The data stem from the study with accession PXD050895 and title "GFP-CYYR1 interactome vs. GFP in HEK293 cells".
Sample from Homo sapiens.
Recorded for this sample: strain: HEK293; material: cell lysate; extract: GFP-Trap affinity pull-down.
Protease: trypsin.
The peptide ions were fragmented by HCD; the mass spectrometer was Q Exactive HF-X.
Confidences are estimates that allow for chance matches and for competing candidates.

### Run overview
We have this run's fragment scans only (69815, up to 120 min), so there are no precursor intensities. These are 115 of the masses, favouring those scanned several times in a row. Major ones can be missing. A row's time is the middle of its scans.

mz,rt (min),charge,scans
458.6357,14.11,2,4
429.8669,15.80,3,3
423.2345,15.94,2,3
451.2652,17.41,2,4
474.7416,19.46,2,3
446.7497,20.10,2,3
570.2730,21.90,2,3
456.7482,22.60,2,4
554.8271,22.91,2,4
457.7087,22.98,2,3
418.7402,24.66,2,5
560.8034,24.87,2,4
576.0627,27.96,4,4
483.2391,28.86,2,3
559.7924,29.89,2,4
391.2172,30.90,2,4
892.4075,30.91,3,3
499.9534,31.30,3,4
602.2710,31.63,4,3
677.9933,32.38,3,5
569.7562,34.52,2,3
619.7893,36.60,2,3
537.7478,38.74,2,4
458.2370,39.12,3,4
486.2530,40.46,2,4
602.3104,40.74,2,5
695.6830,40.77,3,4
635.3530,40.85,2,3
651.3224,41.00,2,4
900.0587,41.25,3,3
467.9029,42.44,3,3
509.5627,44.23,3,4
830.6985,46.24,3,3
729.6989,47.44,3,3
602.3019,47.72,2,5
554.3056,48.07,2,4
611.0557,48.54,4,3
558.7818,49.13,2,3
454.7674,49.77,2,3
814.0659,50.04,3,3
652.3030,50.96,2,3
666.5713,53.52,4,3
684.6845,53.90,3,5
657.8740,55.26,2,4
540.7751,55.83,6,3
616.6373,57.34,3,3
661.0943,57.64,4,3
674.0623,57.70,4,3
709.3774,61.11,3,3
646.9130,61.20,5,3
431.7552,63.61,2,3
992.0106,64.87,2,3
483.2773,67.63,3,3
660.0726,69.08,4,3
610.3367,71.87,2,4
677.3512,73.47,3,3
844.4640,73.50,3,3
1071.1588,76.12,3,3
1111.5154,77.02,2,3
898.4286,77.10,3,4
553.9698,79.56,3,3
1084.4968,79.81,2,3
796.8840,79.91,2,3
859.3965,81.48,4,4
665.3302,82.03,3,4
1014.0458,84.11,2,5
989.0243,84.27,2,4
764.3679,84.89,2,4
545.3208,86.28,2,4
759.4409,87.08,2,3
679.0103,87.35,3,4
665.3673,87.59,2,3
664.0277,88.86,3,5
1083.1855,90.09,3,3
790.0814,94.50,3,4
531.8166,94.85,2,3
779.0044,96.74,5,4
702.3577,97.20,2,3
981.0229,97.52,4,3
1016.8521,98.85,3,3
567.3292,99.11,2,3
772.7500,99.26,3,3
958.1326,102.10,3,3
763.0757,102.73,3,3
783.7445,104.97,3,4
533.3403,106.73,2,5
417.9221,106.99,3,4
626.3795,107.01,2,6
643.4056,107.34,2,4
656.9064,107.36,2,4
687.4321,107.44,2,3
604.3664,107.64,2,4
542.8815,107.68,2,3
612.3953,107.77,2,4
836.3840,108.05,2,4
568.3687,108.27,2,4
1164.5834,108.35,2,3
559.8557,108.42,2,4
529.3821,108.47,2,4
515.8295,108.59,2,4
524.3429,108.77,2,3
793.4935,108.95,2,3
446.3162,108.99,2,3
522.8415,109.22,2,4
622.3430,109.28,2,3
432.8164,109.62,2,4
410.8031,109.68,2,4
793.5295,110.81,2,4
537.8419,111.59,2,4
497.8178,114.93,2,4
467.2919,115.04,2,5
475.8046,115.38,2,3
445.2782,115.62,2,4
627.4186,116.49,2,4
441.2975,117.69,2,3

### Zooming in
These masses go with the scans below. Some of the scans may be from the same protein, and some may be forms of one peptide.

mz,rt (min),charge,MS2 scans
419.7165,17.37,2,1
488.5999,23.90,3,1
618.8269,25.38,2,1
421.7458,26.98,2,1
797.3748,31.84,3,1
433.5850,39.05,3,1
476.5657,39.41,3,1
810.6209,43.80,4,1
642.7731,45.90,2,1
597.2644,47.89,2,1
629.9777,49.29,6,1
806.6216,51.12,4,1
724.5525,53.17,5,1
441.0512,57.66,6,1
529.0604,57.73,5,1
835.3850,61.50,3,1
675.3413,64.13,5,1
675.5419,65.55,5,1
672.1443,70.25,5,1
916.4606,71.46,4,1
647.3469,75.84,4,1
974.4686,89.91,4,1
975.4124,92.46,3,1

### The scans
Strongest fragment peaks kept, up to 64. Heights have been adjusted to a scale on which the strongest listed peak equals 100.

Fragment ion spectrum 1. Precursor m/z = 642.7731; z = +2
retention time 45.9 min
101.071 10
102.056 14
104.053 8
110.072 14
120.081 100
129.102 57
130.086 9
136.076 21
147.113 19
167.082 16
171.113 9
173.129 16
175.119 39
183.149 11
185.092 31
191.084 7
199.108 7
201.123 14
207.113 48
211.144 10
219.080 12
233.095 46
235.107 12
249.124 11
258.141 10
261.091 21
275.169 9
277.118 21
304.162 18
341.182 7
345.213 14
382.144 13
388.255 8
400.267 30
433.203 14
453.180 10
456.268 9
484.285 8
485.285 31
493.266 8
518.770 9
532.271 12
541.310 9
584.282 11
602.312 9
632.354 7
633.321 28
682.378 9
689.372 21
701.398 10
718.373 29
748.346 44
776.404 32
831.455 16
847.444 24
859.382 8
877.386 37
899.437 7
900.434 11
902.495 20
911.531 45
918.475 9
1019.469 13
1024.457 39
Ions assigned:
175.119  y1+ +R
304.162  y2+ +E
433.203  y3+ +E
532.271  y4+ +V
633.321  y5+ +T
748.346  y6+ +D
877.386  y7+ +E
1024.457  y8+ +F
261.091  b2+ +EM
859.382  y7-H2O+
102.056  a1+
233.095  a2+
104.053  imm. M
120.081  imm. F
Ranking: {"EMFEDTVEER": 0.99}

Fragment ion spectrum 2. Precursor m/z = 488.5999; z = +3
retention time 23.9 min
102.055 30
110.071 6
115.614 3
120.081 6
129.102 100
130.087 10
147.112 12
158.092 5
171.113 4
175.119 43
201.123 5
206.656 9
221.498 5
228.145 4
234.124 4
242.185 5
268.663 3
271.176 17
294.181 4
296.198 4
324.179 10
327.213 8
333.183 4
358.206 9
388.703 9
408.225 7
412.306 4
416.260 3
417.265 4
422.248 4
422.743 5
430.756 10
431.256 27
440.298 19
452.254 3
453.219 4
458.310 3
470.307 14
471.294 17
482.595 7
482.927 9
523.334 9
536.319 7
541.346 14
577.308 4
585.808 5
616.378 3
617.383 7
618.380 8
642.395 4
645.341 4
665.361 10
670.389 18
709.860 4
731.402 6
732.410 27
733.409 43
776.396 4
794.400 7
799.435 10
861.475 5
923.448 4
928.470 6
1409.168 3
Ions assigned:
147.112  y1+ +K
294.181  y2+ +F
408.225  y3+ +N
536.319  y4+ +K
268.663  y4++
665.361  y5+ +E
333.183  y5++
794.400  y6+ +E
923.448  y7+ +E
228.145  b2+ +AR
327.213  b3+ +V
440.298  b4+ +I
541.346  b5+ +T
271.176  b5++
670.389  b6+ +E
799.435  b7+ +E
928.470  b8+ +E
585.808  b10++ +KN
129.102  y1-H2O+
130.087  y1-NH3+
324.179  y5-H2O++
776.396  y6-H2O+
388.703  y6-H2O++
453.219  y7-H2O++
523.334  b5-H2O+
642.395  a6+
482.595  p-H2O+++
482.927  p-NH3+++
470.307  internal-RVIT
102.055  imm. E
120.081  imm. F
Ranking: {"ARVITEEEKNFK": 0.99}

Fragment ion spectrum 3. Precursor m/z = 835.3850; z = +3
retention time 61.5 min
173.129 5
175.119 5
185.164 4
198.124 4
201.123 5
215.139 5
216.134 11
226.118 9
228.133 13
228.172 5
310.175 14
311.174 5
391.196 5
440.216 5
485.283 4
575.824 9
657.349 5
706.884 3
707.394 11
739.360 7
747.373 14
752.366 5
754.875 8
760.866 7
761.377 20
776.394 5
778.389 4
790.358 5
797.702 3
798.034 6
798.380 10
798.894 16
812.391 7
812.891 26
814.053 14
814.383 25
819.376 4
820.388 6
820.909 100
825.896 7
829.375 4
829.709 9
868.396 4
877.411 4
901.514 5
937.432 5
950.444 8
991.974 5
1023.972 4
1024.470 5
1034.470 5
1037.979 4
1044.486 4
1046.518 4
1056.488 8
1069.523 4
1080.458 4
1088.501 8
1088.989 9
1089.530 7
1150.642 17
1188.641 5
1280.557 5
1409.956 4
Ions assigned:
310.175  y2+ +YK
754.875  y12++
812.391  y13++ +D
950.444  y15++ +FE
1023.972  y16++ +M[+15.9949]
1088.501  y17++ +E
797.702  y19+++ +SK
868.396  y14-NH3++
1056.488  y17-CH4SO++
311.174  b3-H2O+
440.216  b4-H2O+
1024.470  b17-H2O++
1088.989  b18-H2O++
814.053  p-CH4SO+++
829.375  p-H2O+++
829.709  p-NH3+++
798.034  y19+++ iso1
814.383  p-CH4SO+++ iso1
Ranking: {"[+42.0106]-ASKEM[+15.9949]FEDTVEERVINEEYK": 0.90}

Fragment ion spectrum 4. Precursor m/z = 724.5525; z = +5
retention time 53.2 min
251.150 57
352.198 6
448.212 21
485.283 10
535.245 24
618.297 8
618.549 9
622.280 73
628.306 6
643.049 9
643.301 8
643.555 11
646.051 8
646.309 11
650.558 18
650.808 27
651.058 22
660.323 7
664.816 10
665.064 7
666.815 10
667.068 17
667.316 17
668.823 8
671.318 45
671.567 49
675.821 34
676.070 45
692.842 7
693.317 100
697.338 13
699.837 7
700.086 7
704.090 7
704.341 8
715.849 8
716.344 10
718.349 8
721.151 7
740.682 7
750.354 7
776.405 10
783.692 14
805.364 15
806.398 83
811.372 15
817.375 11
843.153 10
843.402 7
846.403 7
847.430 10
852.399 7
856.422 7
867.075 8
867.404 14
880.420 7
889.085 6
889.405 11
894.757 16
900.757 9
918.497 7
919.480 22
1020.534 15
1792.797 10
Ions assigned:
448.212  y4+
535.245  y5+ +S
622.280  y6+ +S
693.317  y7+ +A
806.398  y8+ +L
919.480  y9+ +I
1020.534  y10+ +T
880.420  y23+++
251.150  b2+ +LH
352.198  b3+ +T
628.306  b5+ +FE
852.399  b7+ +SH
856.422  b14++
867.075  b21+++
900.757  b22+++ +T
697.338  b6-H2O+
660.323  b11-H2O++
847.430  b14-H2O++
721.151  p-NH3^5
867.404  b21+++ iso1
Ranking: {"LHTFESHKDEIFQVHWSPHNETILASSGTDR": 0.90}

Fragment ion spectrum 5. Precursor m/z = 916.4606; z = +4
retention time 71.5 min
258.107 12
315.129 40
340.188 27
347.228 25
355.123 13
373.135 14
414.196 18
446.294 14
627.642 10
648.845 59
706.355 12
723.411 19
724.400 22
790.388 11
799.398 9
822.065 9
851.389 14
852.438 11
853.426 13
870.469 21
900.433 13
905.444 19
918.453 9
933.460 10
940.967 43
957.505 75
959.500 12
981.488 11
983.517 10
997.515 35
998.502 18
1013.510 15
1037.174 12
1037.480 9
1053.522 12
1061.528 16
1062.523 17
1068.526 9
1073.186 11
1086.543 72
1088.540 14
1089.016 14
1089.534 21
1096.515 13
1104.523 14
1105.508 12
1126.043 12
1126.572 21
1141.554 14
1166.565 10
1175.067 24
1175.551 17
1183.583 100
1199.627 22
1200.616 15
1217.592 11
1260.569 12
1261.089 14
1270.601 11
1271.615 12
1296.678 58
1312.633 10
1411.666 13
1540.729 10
Ions assigned:
347.228  y3+ +LSK
446.294  y4+ +V
723.411  y6+ +NY
870.469  y7+ +F
957.505  y8+ +S
1086.543  y9+ +E
1199.627  y10+ +L
1296.678  y11+ +P
648.845  y11++
706.355  y12++ +D
1540.729  y13+ +E
315.129  b3+ +NEA
414.196  b4+ +V
799.398  b7+ +QKE
900.433  b8+ +T
1013.510  b9+ +L
905.444  b16++
940.967  b17++ +A
627.642  b17+++
997.515  b18++ +L
1061.528  b19++ +Q
1126.043  b20++ +E
1183.583  b21++ +D
1068.526  y9-H2O+
918.453  y16-NH3++
1175.067  b21-NH3++
258.107  internal-QE
340.188  internal-PLE
355.123  internal-QED-H2O
373.135  internal-QED
Ranking: {"NEAVQKETLQEGPKQEALQEDPLESFNYVLSK picked at isotope +1": 0.99}

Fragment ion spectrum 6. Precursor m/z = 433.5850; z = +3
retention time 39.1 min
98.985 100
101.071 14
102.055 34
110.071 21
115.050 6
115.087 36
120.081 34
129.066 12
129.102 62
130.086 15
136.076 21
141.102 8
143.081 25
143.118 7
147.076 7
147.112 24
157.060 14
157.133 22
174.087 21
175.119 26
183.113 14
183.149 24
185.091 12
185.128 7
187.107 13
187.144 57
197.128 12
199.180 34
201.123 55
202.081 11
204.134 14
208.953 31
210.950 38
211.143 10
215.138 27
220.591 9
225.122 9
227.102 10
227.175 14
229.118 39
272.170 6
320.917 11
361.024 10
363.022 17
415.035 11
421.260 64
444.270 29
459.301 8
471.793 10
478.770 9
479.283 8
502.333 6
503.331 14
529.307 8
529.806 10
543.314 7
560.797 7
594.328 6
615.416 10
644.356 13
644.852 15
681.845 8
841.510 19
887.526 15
Ions assigned:
147.112  y1+ +K
503.331  y4+ +ISR
887.526  y8+
444.270  y8++
202.081  b2+ +NS
129.102  y1-H2O+
130.086  y1-NH3+
174.087  a2+
Ranking: {"NSPLPSSIISRK": 0.90}

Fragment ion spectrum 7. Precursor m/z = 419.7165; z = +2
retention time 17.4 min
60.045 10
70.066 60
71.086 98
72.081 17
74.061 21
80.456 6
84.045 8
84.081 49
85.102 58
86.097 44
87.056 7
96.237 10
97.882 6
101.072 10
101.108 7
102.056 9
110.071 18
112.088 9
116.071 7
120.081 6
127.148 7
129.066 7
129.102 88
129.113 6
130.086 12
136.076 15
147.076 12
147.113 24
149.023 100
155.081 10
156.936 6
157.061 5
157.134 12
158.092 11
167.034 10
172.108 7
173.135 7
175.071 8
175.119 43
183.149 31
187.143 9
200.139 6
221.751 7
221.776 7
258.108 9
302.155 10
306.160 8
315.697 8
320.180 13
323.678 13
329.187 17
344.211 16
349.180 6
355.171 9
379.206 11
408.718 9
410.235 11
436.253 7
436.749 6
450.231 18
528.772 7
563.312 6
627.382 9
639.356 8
Ions assigned:
175.119  y1+ +R
349.180  y3+ +SS
450.231  y4+ +T
563.312  y5+ +L
175.071  b2+ +SS
158.092  y1-NH3+
323.678  y6-H2O++
157.061  b2-H2O+
258.108  b3-H2O+
60.045  a1+
147.076  a2+
74.061  imm. T
86.097  imm. L/I
112.088  imm. R-NH3
129.113  imm. R
Ranking: {"SSTLTSSR": 0.99}

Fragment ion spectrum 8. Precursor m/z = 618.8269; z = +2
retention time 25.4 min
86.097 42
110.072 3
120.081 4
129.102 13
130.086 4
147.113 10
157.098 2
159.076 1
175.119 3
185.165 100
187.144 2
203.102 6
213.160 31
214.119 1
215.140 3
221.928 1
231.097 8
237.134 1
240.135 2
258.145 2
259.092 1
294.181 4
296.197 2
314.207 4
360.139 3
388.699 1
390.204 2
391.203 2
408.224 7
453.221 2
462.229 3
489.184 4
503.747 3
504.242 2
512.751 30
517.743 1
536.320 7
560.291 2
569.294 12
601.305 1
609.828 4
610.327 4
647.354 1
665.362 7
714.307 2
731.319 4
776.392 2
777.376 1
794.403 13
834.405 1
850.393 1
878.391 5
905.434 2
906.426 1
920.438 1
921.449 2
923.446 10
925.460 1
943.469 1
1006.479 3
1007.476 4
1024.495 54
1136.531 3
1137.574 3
Against scan 2, the neutral mass is about 227.14 Da lighter. Recurring here: that scan's y1+, y2+, y3+, y4+, y5+, y6+ and y7+. Moved by the same mass: scan 2's b4+ to 213.160 (b2+ here), b5+ to 314.207 (b3+ here).
Ions assigned:
147.113  y1+ +K
294.181  y2+ +F
408.224  y3+ +N
536.320  y4+ +K
665.362  y5+ +E
794.403  y6+ +E
923.446  y7+ +E
462.229  y7++
1024.495  y8+ +T
512.751  y8++
1137.574  y9+ +I
569.294  y9++
213.160  b2+ +VI
314.207  b3+ +T
943.469  b8+
129.102  y1-H2O+
130.086  y1-NH3+
647.354  y5-H2O+
776.392  y6-H2O+
777.376  y6-NH3+
388.699  y6-H2O++
905.434  y7-H2O+
906.426  y7-NH3+
453.221  y7-H2O++
1006.479  y8-H2O+
1007.476  y8-NH3+
503.747  y8-H2O++
504.242  y8-NH3++
560.291  y9-H2O++
296.197  b3-H2O+
925.460  b8-H2O+
185.165  a2+
187.144  internal-IT-CO
203.102  internal-TE-CO
215.140  internal-IT
231.097  internal-TE
240.135  internal-EK-H2O
258.145  internal-EK
259.092  internal-EE
360.139  internal-TEE
489.184  internal-TEEE
86.097  imm. L/I
120.081  imm. F
Ranking: {"VITEEEKNFK": 0.99}

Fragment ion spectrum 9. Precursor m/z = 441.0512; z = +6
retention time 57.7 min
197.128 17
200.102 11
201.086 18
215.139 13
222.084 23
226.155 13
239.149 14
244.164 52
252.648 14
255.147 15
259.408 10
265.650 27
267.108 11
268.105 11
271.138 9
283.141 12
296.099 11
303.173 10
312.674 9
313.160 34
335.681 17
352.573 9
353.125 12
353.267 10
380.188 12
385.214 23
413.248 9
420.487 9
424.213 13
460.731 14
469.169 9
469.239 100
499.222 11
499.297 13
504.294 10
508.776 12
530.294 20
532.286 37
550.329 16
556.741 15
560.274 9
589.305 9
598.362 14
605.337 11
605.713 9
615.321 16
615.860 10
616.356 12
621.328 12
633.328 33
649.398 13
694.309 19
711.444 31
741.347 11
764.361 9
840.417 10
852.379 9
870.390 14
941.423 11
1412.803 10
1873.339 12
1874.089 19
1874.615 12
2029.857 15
Ions assigned:
244.164  y2+ +PK
312.674  y5++ +KDH
840.417  y7+ +SE
469.239  y8++ +P
313.160  y8+++
385.214  b3+ +VRE
532.286  b4+ +F
633.328  b5+ +T
764.361  b6+ +M
226.155  y2-H2O+
460.731  y8-NH3++
239.149  b2-NH3+
615.321  b5-H2O+
605.337  a5+
380.188  internal-IEH
499.222  internal-HFVD
694.309  internal-PSEKDH
Ranking: {"VREFTMAEIEHFVDPSEKDHPK": 0.90}

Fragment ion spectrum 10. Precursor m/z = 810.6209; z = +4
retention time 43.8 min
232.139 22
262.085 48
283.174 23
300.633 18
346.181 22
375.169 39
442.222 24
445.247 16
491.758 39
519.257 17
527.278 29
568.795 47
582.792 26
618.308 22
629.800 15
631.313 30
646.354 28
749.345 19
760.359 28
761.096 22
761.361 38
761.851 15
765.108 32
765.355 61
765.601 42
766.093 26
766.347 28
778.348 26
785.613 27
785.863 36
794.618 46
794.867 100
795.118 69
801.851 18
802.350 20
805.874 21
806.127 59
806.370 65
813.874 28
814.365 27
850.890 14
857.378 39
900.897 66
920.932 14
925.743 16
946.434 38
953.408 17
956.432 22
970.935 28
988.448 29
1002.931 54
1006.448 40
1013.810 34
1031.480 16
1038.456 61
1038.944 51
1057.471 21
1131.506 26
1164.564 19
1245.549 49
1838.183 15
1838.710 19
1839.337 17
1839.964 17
Ions assigned:
1164.564  y10+
582.792  y10++
1131.506  y20++
857.378  b16++
900.897  b17++ +S
1038.456  b19++ +FQ
806.127  p-H2O++++
806.370  p-NH3++++
Ranking: {"LHAVDEELASSPVCM[+15.9949]DSFQPMDDSLIAFR": 0.60}
Probably mixed in: M[+15.9949]NINGQWEGEVNGR [z=2] - y2+ 232.139, b2+ 262.085, b3+ 375.169, y6+ 631.313, y7+ 760.359, y8+ 946.434

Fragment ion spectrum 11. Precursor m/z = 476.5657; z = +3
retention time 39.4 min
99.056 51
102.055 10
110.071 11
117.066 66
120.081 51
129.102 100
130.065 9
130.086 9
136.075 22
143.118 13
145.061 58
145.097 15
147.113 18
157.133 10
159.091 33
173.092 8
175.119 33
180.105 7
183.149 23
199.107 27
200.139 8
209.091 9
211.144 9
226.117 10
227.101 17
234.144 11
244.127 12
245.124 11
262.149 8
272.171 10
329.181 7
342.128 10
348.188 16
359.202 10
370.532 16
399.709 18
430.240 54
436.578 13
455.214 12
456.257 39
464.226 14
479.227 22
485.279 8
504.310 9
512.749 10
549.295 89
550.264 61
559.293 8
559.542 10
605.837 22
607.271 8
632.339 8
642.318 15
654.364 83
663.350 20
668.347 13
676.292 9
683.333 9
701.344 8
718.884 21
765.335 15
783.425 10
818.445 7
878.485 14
Ions assigned:
147.113  y1+ +K
234.144  y2+ +S
348.188  y3+ +N
479.227  y4+ +M
550.264  y5+ +A
663.350  y6+ +I
244.127  b2+ +DK
607.271  b5+ +FTD
765.335  b7+ +SA
129.102  y1-H2O+
130.086  y1-NH3+
226.117  b2-H2O+
227.101  b2-NH3+
676.292  b6-H2O+
120.081  imm. F
Ranking: {"DKFTDSAIAMNSK": 0.99}

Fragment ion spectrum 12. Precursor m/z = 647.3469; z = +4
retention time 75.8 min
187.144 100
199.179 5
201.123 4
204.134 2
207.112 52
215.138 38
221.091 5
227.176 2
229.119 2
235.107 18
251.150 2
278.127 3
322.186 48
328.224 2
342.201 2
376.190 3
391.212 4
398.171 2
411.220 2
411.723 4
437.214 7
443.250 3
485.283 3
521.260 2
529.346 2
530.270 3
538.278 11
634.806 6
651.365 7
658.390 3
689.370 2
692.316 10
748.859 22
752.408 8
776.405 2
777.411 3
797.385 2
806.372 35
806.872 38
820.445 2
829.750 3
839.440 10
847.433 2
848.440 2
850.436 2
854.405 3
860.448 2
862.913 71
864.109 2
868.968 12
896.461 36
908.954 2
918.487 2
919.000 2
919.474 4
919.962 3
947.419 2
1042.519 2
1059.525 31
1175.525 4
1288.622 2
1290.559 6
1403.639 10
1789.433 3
Ions assigned:
529.346  y4+
658.390  y5+ +E
820.445  y13++
868.968  y14++ +P
918.487  y15++ +V
251.150  b2+ +HI
376.190  b6++
850.436  b7+ +V
860.448  y14-NH3++
Ranking: {"HIQKEDVPSERYLGYLEQLLR": 0.90}

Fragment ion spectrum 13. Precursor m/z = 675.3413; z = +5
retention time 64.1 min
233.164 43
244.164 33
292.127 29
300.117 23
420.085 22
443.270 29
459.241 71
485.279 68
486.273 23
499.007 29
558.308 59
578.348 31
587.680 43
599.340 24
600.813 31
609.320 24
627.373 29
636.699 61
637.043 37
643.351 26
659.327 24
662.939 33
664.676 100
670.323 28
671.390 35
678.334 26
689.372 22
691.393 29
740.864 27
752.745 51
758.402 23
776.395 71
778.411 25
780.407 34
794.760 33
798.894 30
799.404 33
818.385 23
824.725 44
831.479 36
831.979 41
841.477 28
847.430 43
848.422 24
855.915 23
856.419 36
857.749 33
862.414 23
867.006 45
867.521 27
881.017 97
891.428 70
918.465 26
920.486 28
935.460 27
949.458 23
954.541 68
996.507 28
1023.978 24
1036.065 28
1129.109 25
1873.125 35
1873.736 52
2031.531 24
Ions assigned:
459.241  y3+ +HFR
558.308  y4+ +V
671.390  y5+ +L
600.813  y10++
949.458  b18++
824.725  b23+++
857.749  b24+++ +V
Ranking: {"ASEPAGGPRREDIVDTM[+15.9949]VFKPSDVMLVHFR": 0.60}

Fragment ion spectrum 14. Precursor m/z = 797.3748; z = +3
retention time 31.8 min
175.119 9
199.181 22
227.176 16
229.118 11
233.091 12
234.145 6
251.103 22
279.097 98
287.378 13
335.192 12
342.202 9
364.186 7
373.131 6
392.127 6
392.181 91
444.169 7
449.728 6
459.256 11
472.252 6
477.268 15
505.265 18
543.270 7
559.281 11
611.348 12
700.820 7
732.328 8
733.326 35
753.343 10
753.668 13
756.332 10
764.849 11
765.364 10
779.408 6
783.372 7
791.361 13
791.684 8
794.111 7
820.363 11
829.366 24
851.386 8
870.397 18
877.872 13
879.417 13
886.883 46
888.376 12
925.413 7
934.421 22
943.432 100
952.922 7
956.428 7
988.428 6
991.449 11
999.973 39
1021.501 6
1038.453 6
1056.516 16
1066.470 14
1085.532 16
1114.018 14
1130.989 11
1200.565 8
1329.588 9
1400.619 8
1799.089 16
Ions assigned:
234.145  y2+ +SK
335.192  y3+ +T
472.252  y4+ +H
559.281  y5+ +S
783.372  y7+ +SH
870.397  y8+ +S
1085.532  y10+ +SK
543.270  y10++
1200.565  y11+ +D
1329.588  y12+ +E
1400.619  y13+ +A
700.820  y13++
764.849  y14++ +Q
829.366  y15++ +E
886.883  y16++ +D
943.432  y17++ +L
999.973  y18++ +I
1056.516  y19++ +L
1114.018  y20++ +D
279.097  b2+ +YD
392.181  b3+ +L
505.265  b4+ +I
765.364  y7-H2O+
756.332  y14-NH3++
820.363  y15-H2O++
877.872  y16-H2O++
934.421  y17-H2O++
991.449  y18-NH3++
251.103  a2+
364.186  a3+
477.268  a4+
791.361  p-H2O+++
791.684  p-NH3+++
199.181  internal-LI-CO
227.176  internal-LI
229.118  internal-DL
342.202  internal-DLI
444.169  internal-DEQA
Ranking: {"YDLILDEQAEDSKSSHSHTSK": 0.99}

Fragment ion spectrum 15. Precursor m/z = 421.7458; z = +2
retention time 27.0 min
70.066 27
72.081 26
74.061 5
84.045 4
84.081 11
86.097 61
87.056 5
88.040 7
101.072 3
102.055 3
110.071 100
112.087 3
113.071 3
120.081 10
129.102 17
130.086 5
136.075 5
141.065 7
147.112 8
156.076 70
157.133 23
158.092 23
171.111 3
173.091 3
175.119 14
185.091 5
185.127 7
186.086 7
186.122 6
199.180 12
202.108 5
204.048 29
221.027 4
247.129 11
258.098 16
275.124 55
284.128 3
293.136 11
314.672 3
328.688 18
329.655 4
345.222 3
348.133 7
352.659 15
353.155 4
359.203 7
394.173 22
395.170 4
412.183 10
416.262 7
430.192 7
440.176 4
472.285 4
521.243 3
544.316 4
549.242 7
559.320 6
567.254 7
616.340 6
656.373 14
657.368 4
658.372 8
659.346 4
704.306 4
Ions assigned:
175.119  y1+ +R
345.222  y3+ +LG
416.262  y4+ +A
544.316  y5+ +Q
658.372  y6+ +N
185.127  b2+ +AL
158.092  y1-NH3+
157.133  a2+
84.045  imm. Q-NH3
86.097  imm. L/I
87.056  imm. N
101.072  imm. Q
112.087  imm. R-NH3
Ranking: {"ALNQALGR": 0.99}

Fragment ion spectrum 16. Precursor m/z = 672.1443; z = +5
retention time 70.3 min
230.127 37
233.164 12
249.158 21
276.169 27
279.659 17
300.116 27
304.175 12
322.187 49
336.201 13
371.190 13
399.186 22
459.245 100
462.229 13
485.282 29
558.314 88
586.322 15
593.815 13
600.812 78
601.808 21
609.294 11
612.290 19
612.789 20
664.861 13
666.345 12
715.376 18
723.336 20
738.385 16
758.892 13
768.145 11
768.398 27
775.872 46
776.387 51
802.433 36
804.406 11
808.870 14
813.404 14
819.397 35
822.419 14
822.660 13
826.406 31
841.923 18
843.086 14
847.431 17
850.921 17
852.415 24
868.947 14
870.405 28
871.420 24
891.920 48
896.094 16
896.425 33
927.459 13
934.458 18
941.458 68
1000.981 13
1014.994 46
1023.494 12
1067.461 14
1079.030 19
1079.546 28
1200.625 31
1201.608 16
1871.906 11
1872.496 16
Ions assigned:
322.187  y2+ +FR
459.245  y3+ +H
230.127  y3++
558.314  y4+ +V
279.659  y4++
336.201  y5++ +L
802.433  y6+ +M
1200.625  y10+
600.812  y10++
664.861  y11++ +K
738.385  y12++ +F
612.290  b12++
775.872  b15++ +IVD
826.406  b16++ +T
891.920  b17++ +M
941.458  b18++ +V
1014.994  b19++ +F
1079.030  b20++ +K
819.397  b23+++ +PSD
852.415  b24+++ +V
896.094  b25+++ +M
304.175  y2-H2O+
276.169  internal-FK
300.116  internal-PSD
399.186  internal-PSDV
612.789  b12++ iso1
896.425  b25+++ iso1
Ranking: {"ASEPAGGPRREDIVDTMVFKPSDVMLVHFR": 0.90}

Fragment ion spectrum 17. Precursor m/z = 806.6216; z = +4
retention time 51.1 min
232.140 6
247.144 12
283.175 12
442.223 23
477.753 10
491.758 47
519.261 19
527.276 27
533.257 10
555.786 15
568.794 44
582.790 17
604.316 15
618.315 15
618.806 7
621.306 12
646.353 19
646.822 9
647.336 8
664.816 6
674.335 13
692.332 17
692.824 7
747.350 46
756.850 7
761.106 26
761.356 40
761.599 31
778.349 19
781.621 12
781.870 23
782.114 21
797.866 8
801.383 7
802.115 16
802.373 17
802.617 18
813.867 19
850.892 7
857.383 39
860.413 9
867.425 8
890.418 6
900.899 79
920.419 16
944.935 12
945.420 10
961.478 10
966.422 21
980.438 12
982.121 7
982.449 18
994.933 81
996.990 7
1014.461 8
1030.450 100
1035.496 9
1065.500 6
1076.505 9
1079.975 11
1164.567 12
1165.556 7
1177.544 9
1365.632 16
Ions assigned:
1164.567  y10+
582.790  y10++
646.822  y11++ +Q
1079.975  y19++
778.349  y28++++
1065.500  b10+
533.257  b10++
966.422  b18++
1030.450  b19++ +Q
802.115  p-H2O++++
802.373  p-NH3++++
802.617  p-NH3++++ iso1
Ranking: {"LHAVDEELASSPVCMDSFQPMDDSLIAFR": 0.60}
Probably mixed in: VFSTTDTLPSDDVSK [z=2] - b2+ 247.144, y7+ 747.350, y9+ 961.478, y10+ 1076.505, y11+ 1177.544, y13+ 1365.632

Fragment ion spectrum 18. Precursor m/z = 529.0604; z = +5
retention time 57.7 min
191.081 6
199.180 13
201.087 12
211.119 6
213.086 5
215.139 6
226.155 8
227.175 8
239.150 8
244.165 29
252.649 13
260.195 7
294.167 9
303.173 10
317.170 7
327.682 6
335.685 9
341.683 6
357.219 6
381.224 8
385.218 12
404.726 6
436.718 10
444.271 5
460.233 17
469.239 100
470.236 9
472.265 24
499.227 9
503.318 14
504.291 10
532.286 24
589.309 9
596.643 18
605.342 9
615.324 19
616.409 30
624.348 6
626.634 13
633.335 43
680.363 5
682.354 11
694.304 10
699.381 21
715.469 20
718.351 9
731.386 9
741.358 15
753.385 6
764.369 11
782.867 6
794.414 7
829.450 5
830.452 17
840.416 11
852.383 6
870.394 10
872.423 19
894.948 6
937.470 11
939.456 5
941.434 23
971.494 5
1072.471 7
The same neutral mass as scan 9, in a different charge state and at about the same time. The peaks in common include scan 9's b3+, b4+, b5+, b6+, y2+, y7+ and y8++.
Ions assigned:
244.165  y2+ +PK
381.224  y3+ +H
624.348  y5+ +KD
753.385  y6+ +E
840.416  y7+ +S
937.470  y8+ +P
469.239  y8++
718.351  y12++
782.867  y13++ +E
939.456  y16++ +AEI
626.634  y16+++
385.218  b3+ +VRE
532.286  b4+ +F
633.335  b5+ +T
317.170  b5++
764.369  b6+ +M
226.155  y2-H2O+
460.233  y8-H2O++
239.150  b2-NH3+
615.324  b5-H2O+
357.219  a3+
504.291  a4+
605.342  a5+
201.087  internal-AE
213.086  internal-DP
499.227  internal-HFVD
Ranking: {"VREFTMAEIEHFVDPSEKDHPK": 0.99}

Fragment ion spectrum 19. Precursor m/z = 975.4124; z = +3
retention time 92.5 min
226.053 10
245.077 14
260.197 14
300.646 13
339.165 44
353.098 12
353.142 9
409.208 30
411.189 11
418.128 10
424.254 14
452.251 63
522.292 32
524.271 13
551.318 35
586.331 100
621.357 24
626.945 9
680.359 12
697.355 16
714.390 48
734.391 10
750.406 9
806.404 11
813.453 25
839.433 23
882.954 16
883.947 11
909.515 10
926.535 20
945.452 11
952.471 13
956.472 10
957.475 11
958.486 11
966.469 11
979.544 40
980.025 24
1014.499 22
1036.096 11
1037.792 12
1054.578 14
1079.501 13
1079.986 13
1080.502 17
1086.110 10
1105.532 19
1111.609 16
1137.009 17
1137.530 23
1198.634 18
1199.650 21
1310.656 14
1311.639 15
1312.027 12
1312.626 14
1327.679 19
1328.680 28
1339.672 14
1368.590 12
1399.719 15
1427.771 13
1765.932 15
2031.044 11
Ions assigned:
260.197  y2+ +LK
1311.639  y11+
839.433  y14++ +PLR
882.954  y15++ +S
956.472  y16++ +M[+15.9949]
1079.501  y18++ +MD
1137.009  y19++ +D
418.128  b3+ +[+42.0106]-MED
Ranking: {"[+42.0106]-MEDSM[+15.9949]DMDM[+15.9949]SPLRPQNYLFGCELK": 0.85}

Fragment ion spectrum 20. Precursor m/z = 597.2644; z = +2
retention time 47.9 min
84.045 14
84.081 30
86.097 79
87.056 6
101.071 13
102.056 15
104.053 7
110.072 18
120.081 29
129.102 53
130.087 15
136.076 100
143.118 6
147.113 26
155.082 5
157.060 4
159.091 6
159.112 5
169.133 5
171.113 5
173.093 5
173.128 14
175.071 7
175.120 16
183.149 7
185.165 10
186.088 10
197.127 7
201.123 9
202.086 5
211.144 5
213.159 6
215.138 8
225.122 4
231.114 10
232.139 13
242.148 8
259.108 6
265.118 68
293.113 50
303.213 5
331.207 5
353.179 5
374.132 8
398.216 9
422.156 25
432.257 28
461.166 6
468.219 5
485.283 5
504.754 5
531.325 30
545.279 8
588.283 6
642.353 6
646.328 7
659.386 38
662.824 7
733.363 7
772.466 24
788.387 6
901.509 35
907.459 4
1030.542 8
Ions assigned:
147.113  y1+ +K
398.216  y4+ +GGH
545.279  y5+ +F
646.328  y6+ +T
733.363  y7+ +S
468.219  y9++ +DS
259.108  b2+ +[-17.0265]-QF
374.132  b3+ +D
461.166  b4+ +S
129.102  y1-H2O+
130.087  y1-NH3+
84.045  a1+
231.114  a2+
84.081  imm. K-NH3
101.071  imm. Q
110.072  imm. H
120.081  imm. F
Ranking: {"[-17.0265]-QFDSSTFGGHK": 0.99}
Probably mixed in: YEELQVTVGR [z=2] - y1+ 175.120, y2+ 232.139, b2+ 293.113, y3+ 331.207, b3+ 422.156, y4+ 432.257, y5+ 531.325, y6+ 659.386, y7+ 772.466, y8+ 901.509

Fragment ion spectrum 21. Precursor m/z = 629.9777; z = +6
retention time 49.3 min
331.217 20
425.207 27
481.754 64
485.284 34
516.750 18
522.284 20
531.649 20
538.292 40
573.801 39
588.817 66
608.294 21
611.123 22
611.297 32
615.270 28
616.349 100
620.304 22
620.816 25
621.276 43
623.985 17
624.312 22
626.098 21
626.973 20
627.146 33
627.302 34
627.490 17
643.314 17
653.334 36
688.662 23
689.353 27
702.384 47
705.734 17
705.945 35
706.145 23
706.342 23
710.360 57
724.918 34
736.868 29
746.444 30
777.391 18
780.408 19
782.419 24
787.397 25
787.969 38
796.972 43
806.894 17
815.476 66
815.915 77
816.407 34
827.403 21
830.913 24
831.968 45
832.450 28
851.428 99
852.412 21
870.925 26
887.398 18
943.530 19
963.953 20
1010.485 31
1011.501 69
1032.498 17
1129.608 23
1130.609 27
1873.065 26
Ions assigned:
331.217  y2+ +RR
425.207  y8++
481.754  y9++ +L
538.292  y10++ +I
588.817  y11++ +T
653.334  y12++ +E
710.360  y13++ +N
827.403  y15++ +PH
870.925  y16++ +S
963.953  y17++ +W
1032.498  y18++ +H
688.662  y18+++
611.123  y31^6
806.894  b13++
626.973  p-H2O^6
627.146  p-NH3^6
Ranking: {"LHTFESHKDEIFQVHWSPHNETILASSGTDRR": 0.90}

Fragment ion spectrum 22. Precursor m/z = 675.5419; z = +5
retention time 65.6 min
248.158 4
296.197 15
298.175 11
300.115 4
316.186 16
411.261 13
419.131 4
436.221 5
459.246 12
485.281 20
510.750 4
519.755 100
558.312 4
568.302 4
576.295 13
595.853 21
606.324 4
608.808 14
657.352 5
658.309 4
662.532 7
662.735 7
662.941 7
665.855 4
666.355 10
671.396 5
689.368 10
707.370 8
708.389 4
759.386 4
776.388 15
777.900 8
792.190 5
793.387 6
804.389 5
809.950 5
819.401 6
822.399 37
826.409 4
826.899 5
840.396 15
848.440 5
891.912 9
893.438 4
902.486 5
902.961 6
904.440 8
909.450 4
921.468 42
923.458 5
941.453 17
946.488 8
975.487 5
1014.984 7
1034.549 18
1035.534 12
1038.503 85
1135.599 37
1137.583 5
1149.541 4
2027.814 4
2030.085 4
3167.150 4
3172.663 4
Ions assigned:
459.246  y3+ +HFR
558.312  y4+ +V
671.396  y5+ +L
608.808  y10++
826.409  b16++
891.912  b17++ +M
941.453  b18++ +V
1014.984  b19++ +F
819.401  b23+++
902.961  y15-H2O++
Ranking: {"ASEPAGGPRREDIVDTMVFKPSDVM[+15.9949]LVHFR picked at isotope +1": 0.90}

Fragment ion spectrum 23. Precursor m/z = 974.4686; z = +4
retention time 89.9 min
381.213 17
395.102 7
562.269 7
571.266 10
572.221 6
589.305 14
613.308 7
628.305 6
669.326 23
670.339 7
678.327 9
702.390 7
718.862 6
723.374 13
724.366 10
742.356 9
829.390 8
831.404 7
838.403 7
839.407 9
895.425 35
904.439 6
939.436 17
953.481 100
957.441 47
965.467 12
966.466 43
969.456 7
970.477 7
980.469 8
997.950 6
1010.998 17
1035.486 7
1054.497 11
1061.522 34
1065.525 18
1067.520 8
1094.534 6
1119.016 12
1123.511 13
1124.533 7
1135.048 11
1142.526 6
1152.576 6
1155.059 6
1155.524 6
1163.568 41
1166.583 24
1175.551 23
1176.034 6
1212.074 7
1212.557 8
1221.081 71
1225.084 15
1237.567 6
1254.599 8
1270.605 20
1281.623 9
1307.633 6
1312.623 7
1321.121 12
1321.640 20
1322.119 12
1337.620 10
Ions assigned:
589.305  y5+
702.390  y6+ +L
953.481  y17++
1010.998  y18++ +D
1061.522  y19++ +T
1135.048  y20++ +F
1163.568  y21++ +G
1221.081  y22++ +D
1270.605  y23++ +V
1321.121  y24++ +T
742.356  b7+
829.390  b8+ +S
957.441  b9+ +Q
1054.497  b10+ +P
571.266  b11++ +S
1254.599  b12+ +L
678.327  b13++ +T
1155.059  y21-NH3++
1212.074  y22-H2O++
1212.557  y22-NH3++
1312.623  y24-NH3++
939.436  b9-H2O+
1123.511  b11-H2O+
562.269  b11-H2O++
1237.567  b12-NH3+
669.326  b13-H2O++
718.862  b14-H2O++
1035.486  b20-NH3++
1322.119  b25-NH3++
Ranking: {"VGETFHASQPSLTVDGFTDPSNSERFCLGLLSNVNR": 0.90}

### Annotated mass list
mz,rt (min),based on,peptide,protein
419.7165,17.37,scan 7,SSTLTSSR,ABL1
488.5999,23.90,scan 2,ARVITEEEKNFK,RPL13
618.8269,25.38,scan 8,VITEEEKNFK,RPL13
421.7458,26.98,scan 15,ALNQALGR,BRIP1
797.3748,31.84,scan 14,YDLILDEQAEDSKSSHSHTSK,PPIL4
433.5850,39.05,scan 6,NSPLPSSIISRK,BRIP1
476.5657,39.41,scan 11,DKFTDSAIAMNSK,ATXN2L
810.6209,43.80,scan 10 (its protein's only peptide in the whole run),LHAVDEELASSPVCM[+15.9949]DSFQPMDDSLIAFR (uncertain),"GON4L, if the peptide is right (rests on one peptide)"
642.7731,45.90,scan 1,EMFEDTVEER,RBBP7
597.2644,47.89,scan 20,[-17.0265]-QFDSSTFGGHK,ABL1
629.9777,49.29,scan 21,LHTFESHKDEIFQVHWSPHNETILASSGTDRR,RBBP7
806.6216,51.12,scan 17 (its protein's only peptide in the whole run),LHAVDEELASSPVCMDSFQPMDDSLIAFR (uncertain),"GON4L, if the peptide is right (rests on one peptide)"
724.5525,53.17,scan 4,LHTFESHKDEIFQVHWSPHNETILASSGTDR,RBBP7
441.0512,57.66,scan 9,VREFTMAEIEHFVDPSEKDHPK,GARS1
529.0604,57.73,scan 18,VREFTMAEIEHFVDPSEKDHPK,GARS1
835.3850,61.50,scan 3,[+42.0106]-ASKEM[+15.9949]FEDTVEERVINEEYK,RBBP7
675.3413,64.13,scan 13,ASEPAGGPRREDIVDTM[+15.9949]VFKPSDVMLVHFR (uncertain),"ATXN2L, if the peptide is right"
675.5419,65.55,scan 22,ASEPAGGPRREDIVDTMVFKPSDVM[+15.9949]LVHFR picked at isotope +1,ATXN2L
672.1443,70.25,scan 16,ASEPAGGPRREDIVDTMVFKPSDVMLVHFR,ATXN2L
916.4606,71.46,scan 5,NEAVQKETLQEGPKQEALQEDPLESFNYVLSK picked at isotope +1,ERCC6L
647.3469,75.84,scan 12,HIQKEDVPSERYLGYLEQLLR,"CSN1S1 of Bos taurus, a contaminant"
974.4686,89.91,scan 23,VGETFHASQPSLTVDGFTDPSNSERFCLGLLSNVNR,SMAD2
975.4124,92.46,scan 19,[+42.0106]-MEDSM[+15.9949]DMDM[+15.9949]SPLRPQNYLFGCELK,NPM1

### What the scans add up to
- Scans 1, 3, 4 and 21: 4 peptides of Histone-binding protein RBBP7 (RBBP7, Q16576). These scans cover residues 2-21 and 309-340 of its 425 residues.
- Scans 2 and 8: 2 peptides of Large ribosomal subunit protein eL13 (RPL13, P26373). These scans cover residues 166-177 of its 211 residues.
- Scans 6 and 15: 2 peptides of Fanconi anemia group J protein (BRIP1, Q9BX63). These scans cover residues 824-831 and 955-966 of its 1249 residues.
- Scans 7 and 20: 2 peptides of Tyrosine-protein kinase ABL1 (ABL1, P00519). These scans cover residues 690-697 and 746-756 of its 1130 residues.
- Scans 11, 16 and 22: 2 peptides of Ataxin-2-like protein (ATXN2L, Q8WWM7). These scans cover residues 167-196 and 206-218 of its 1075 residues. Scan 13 may belong here too.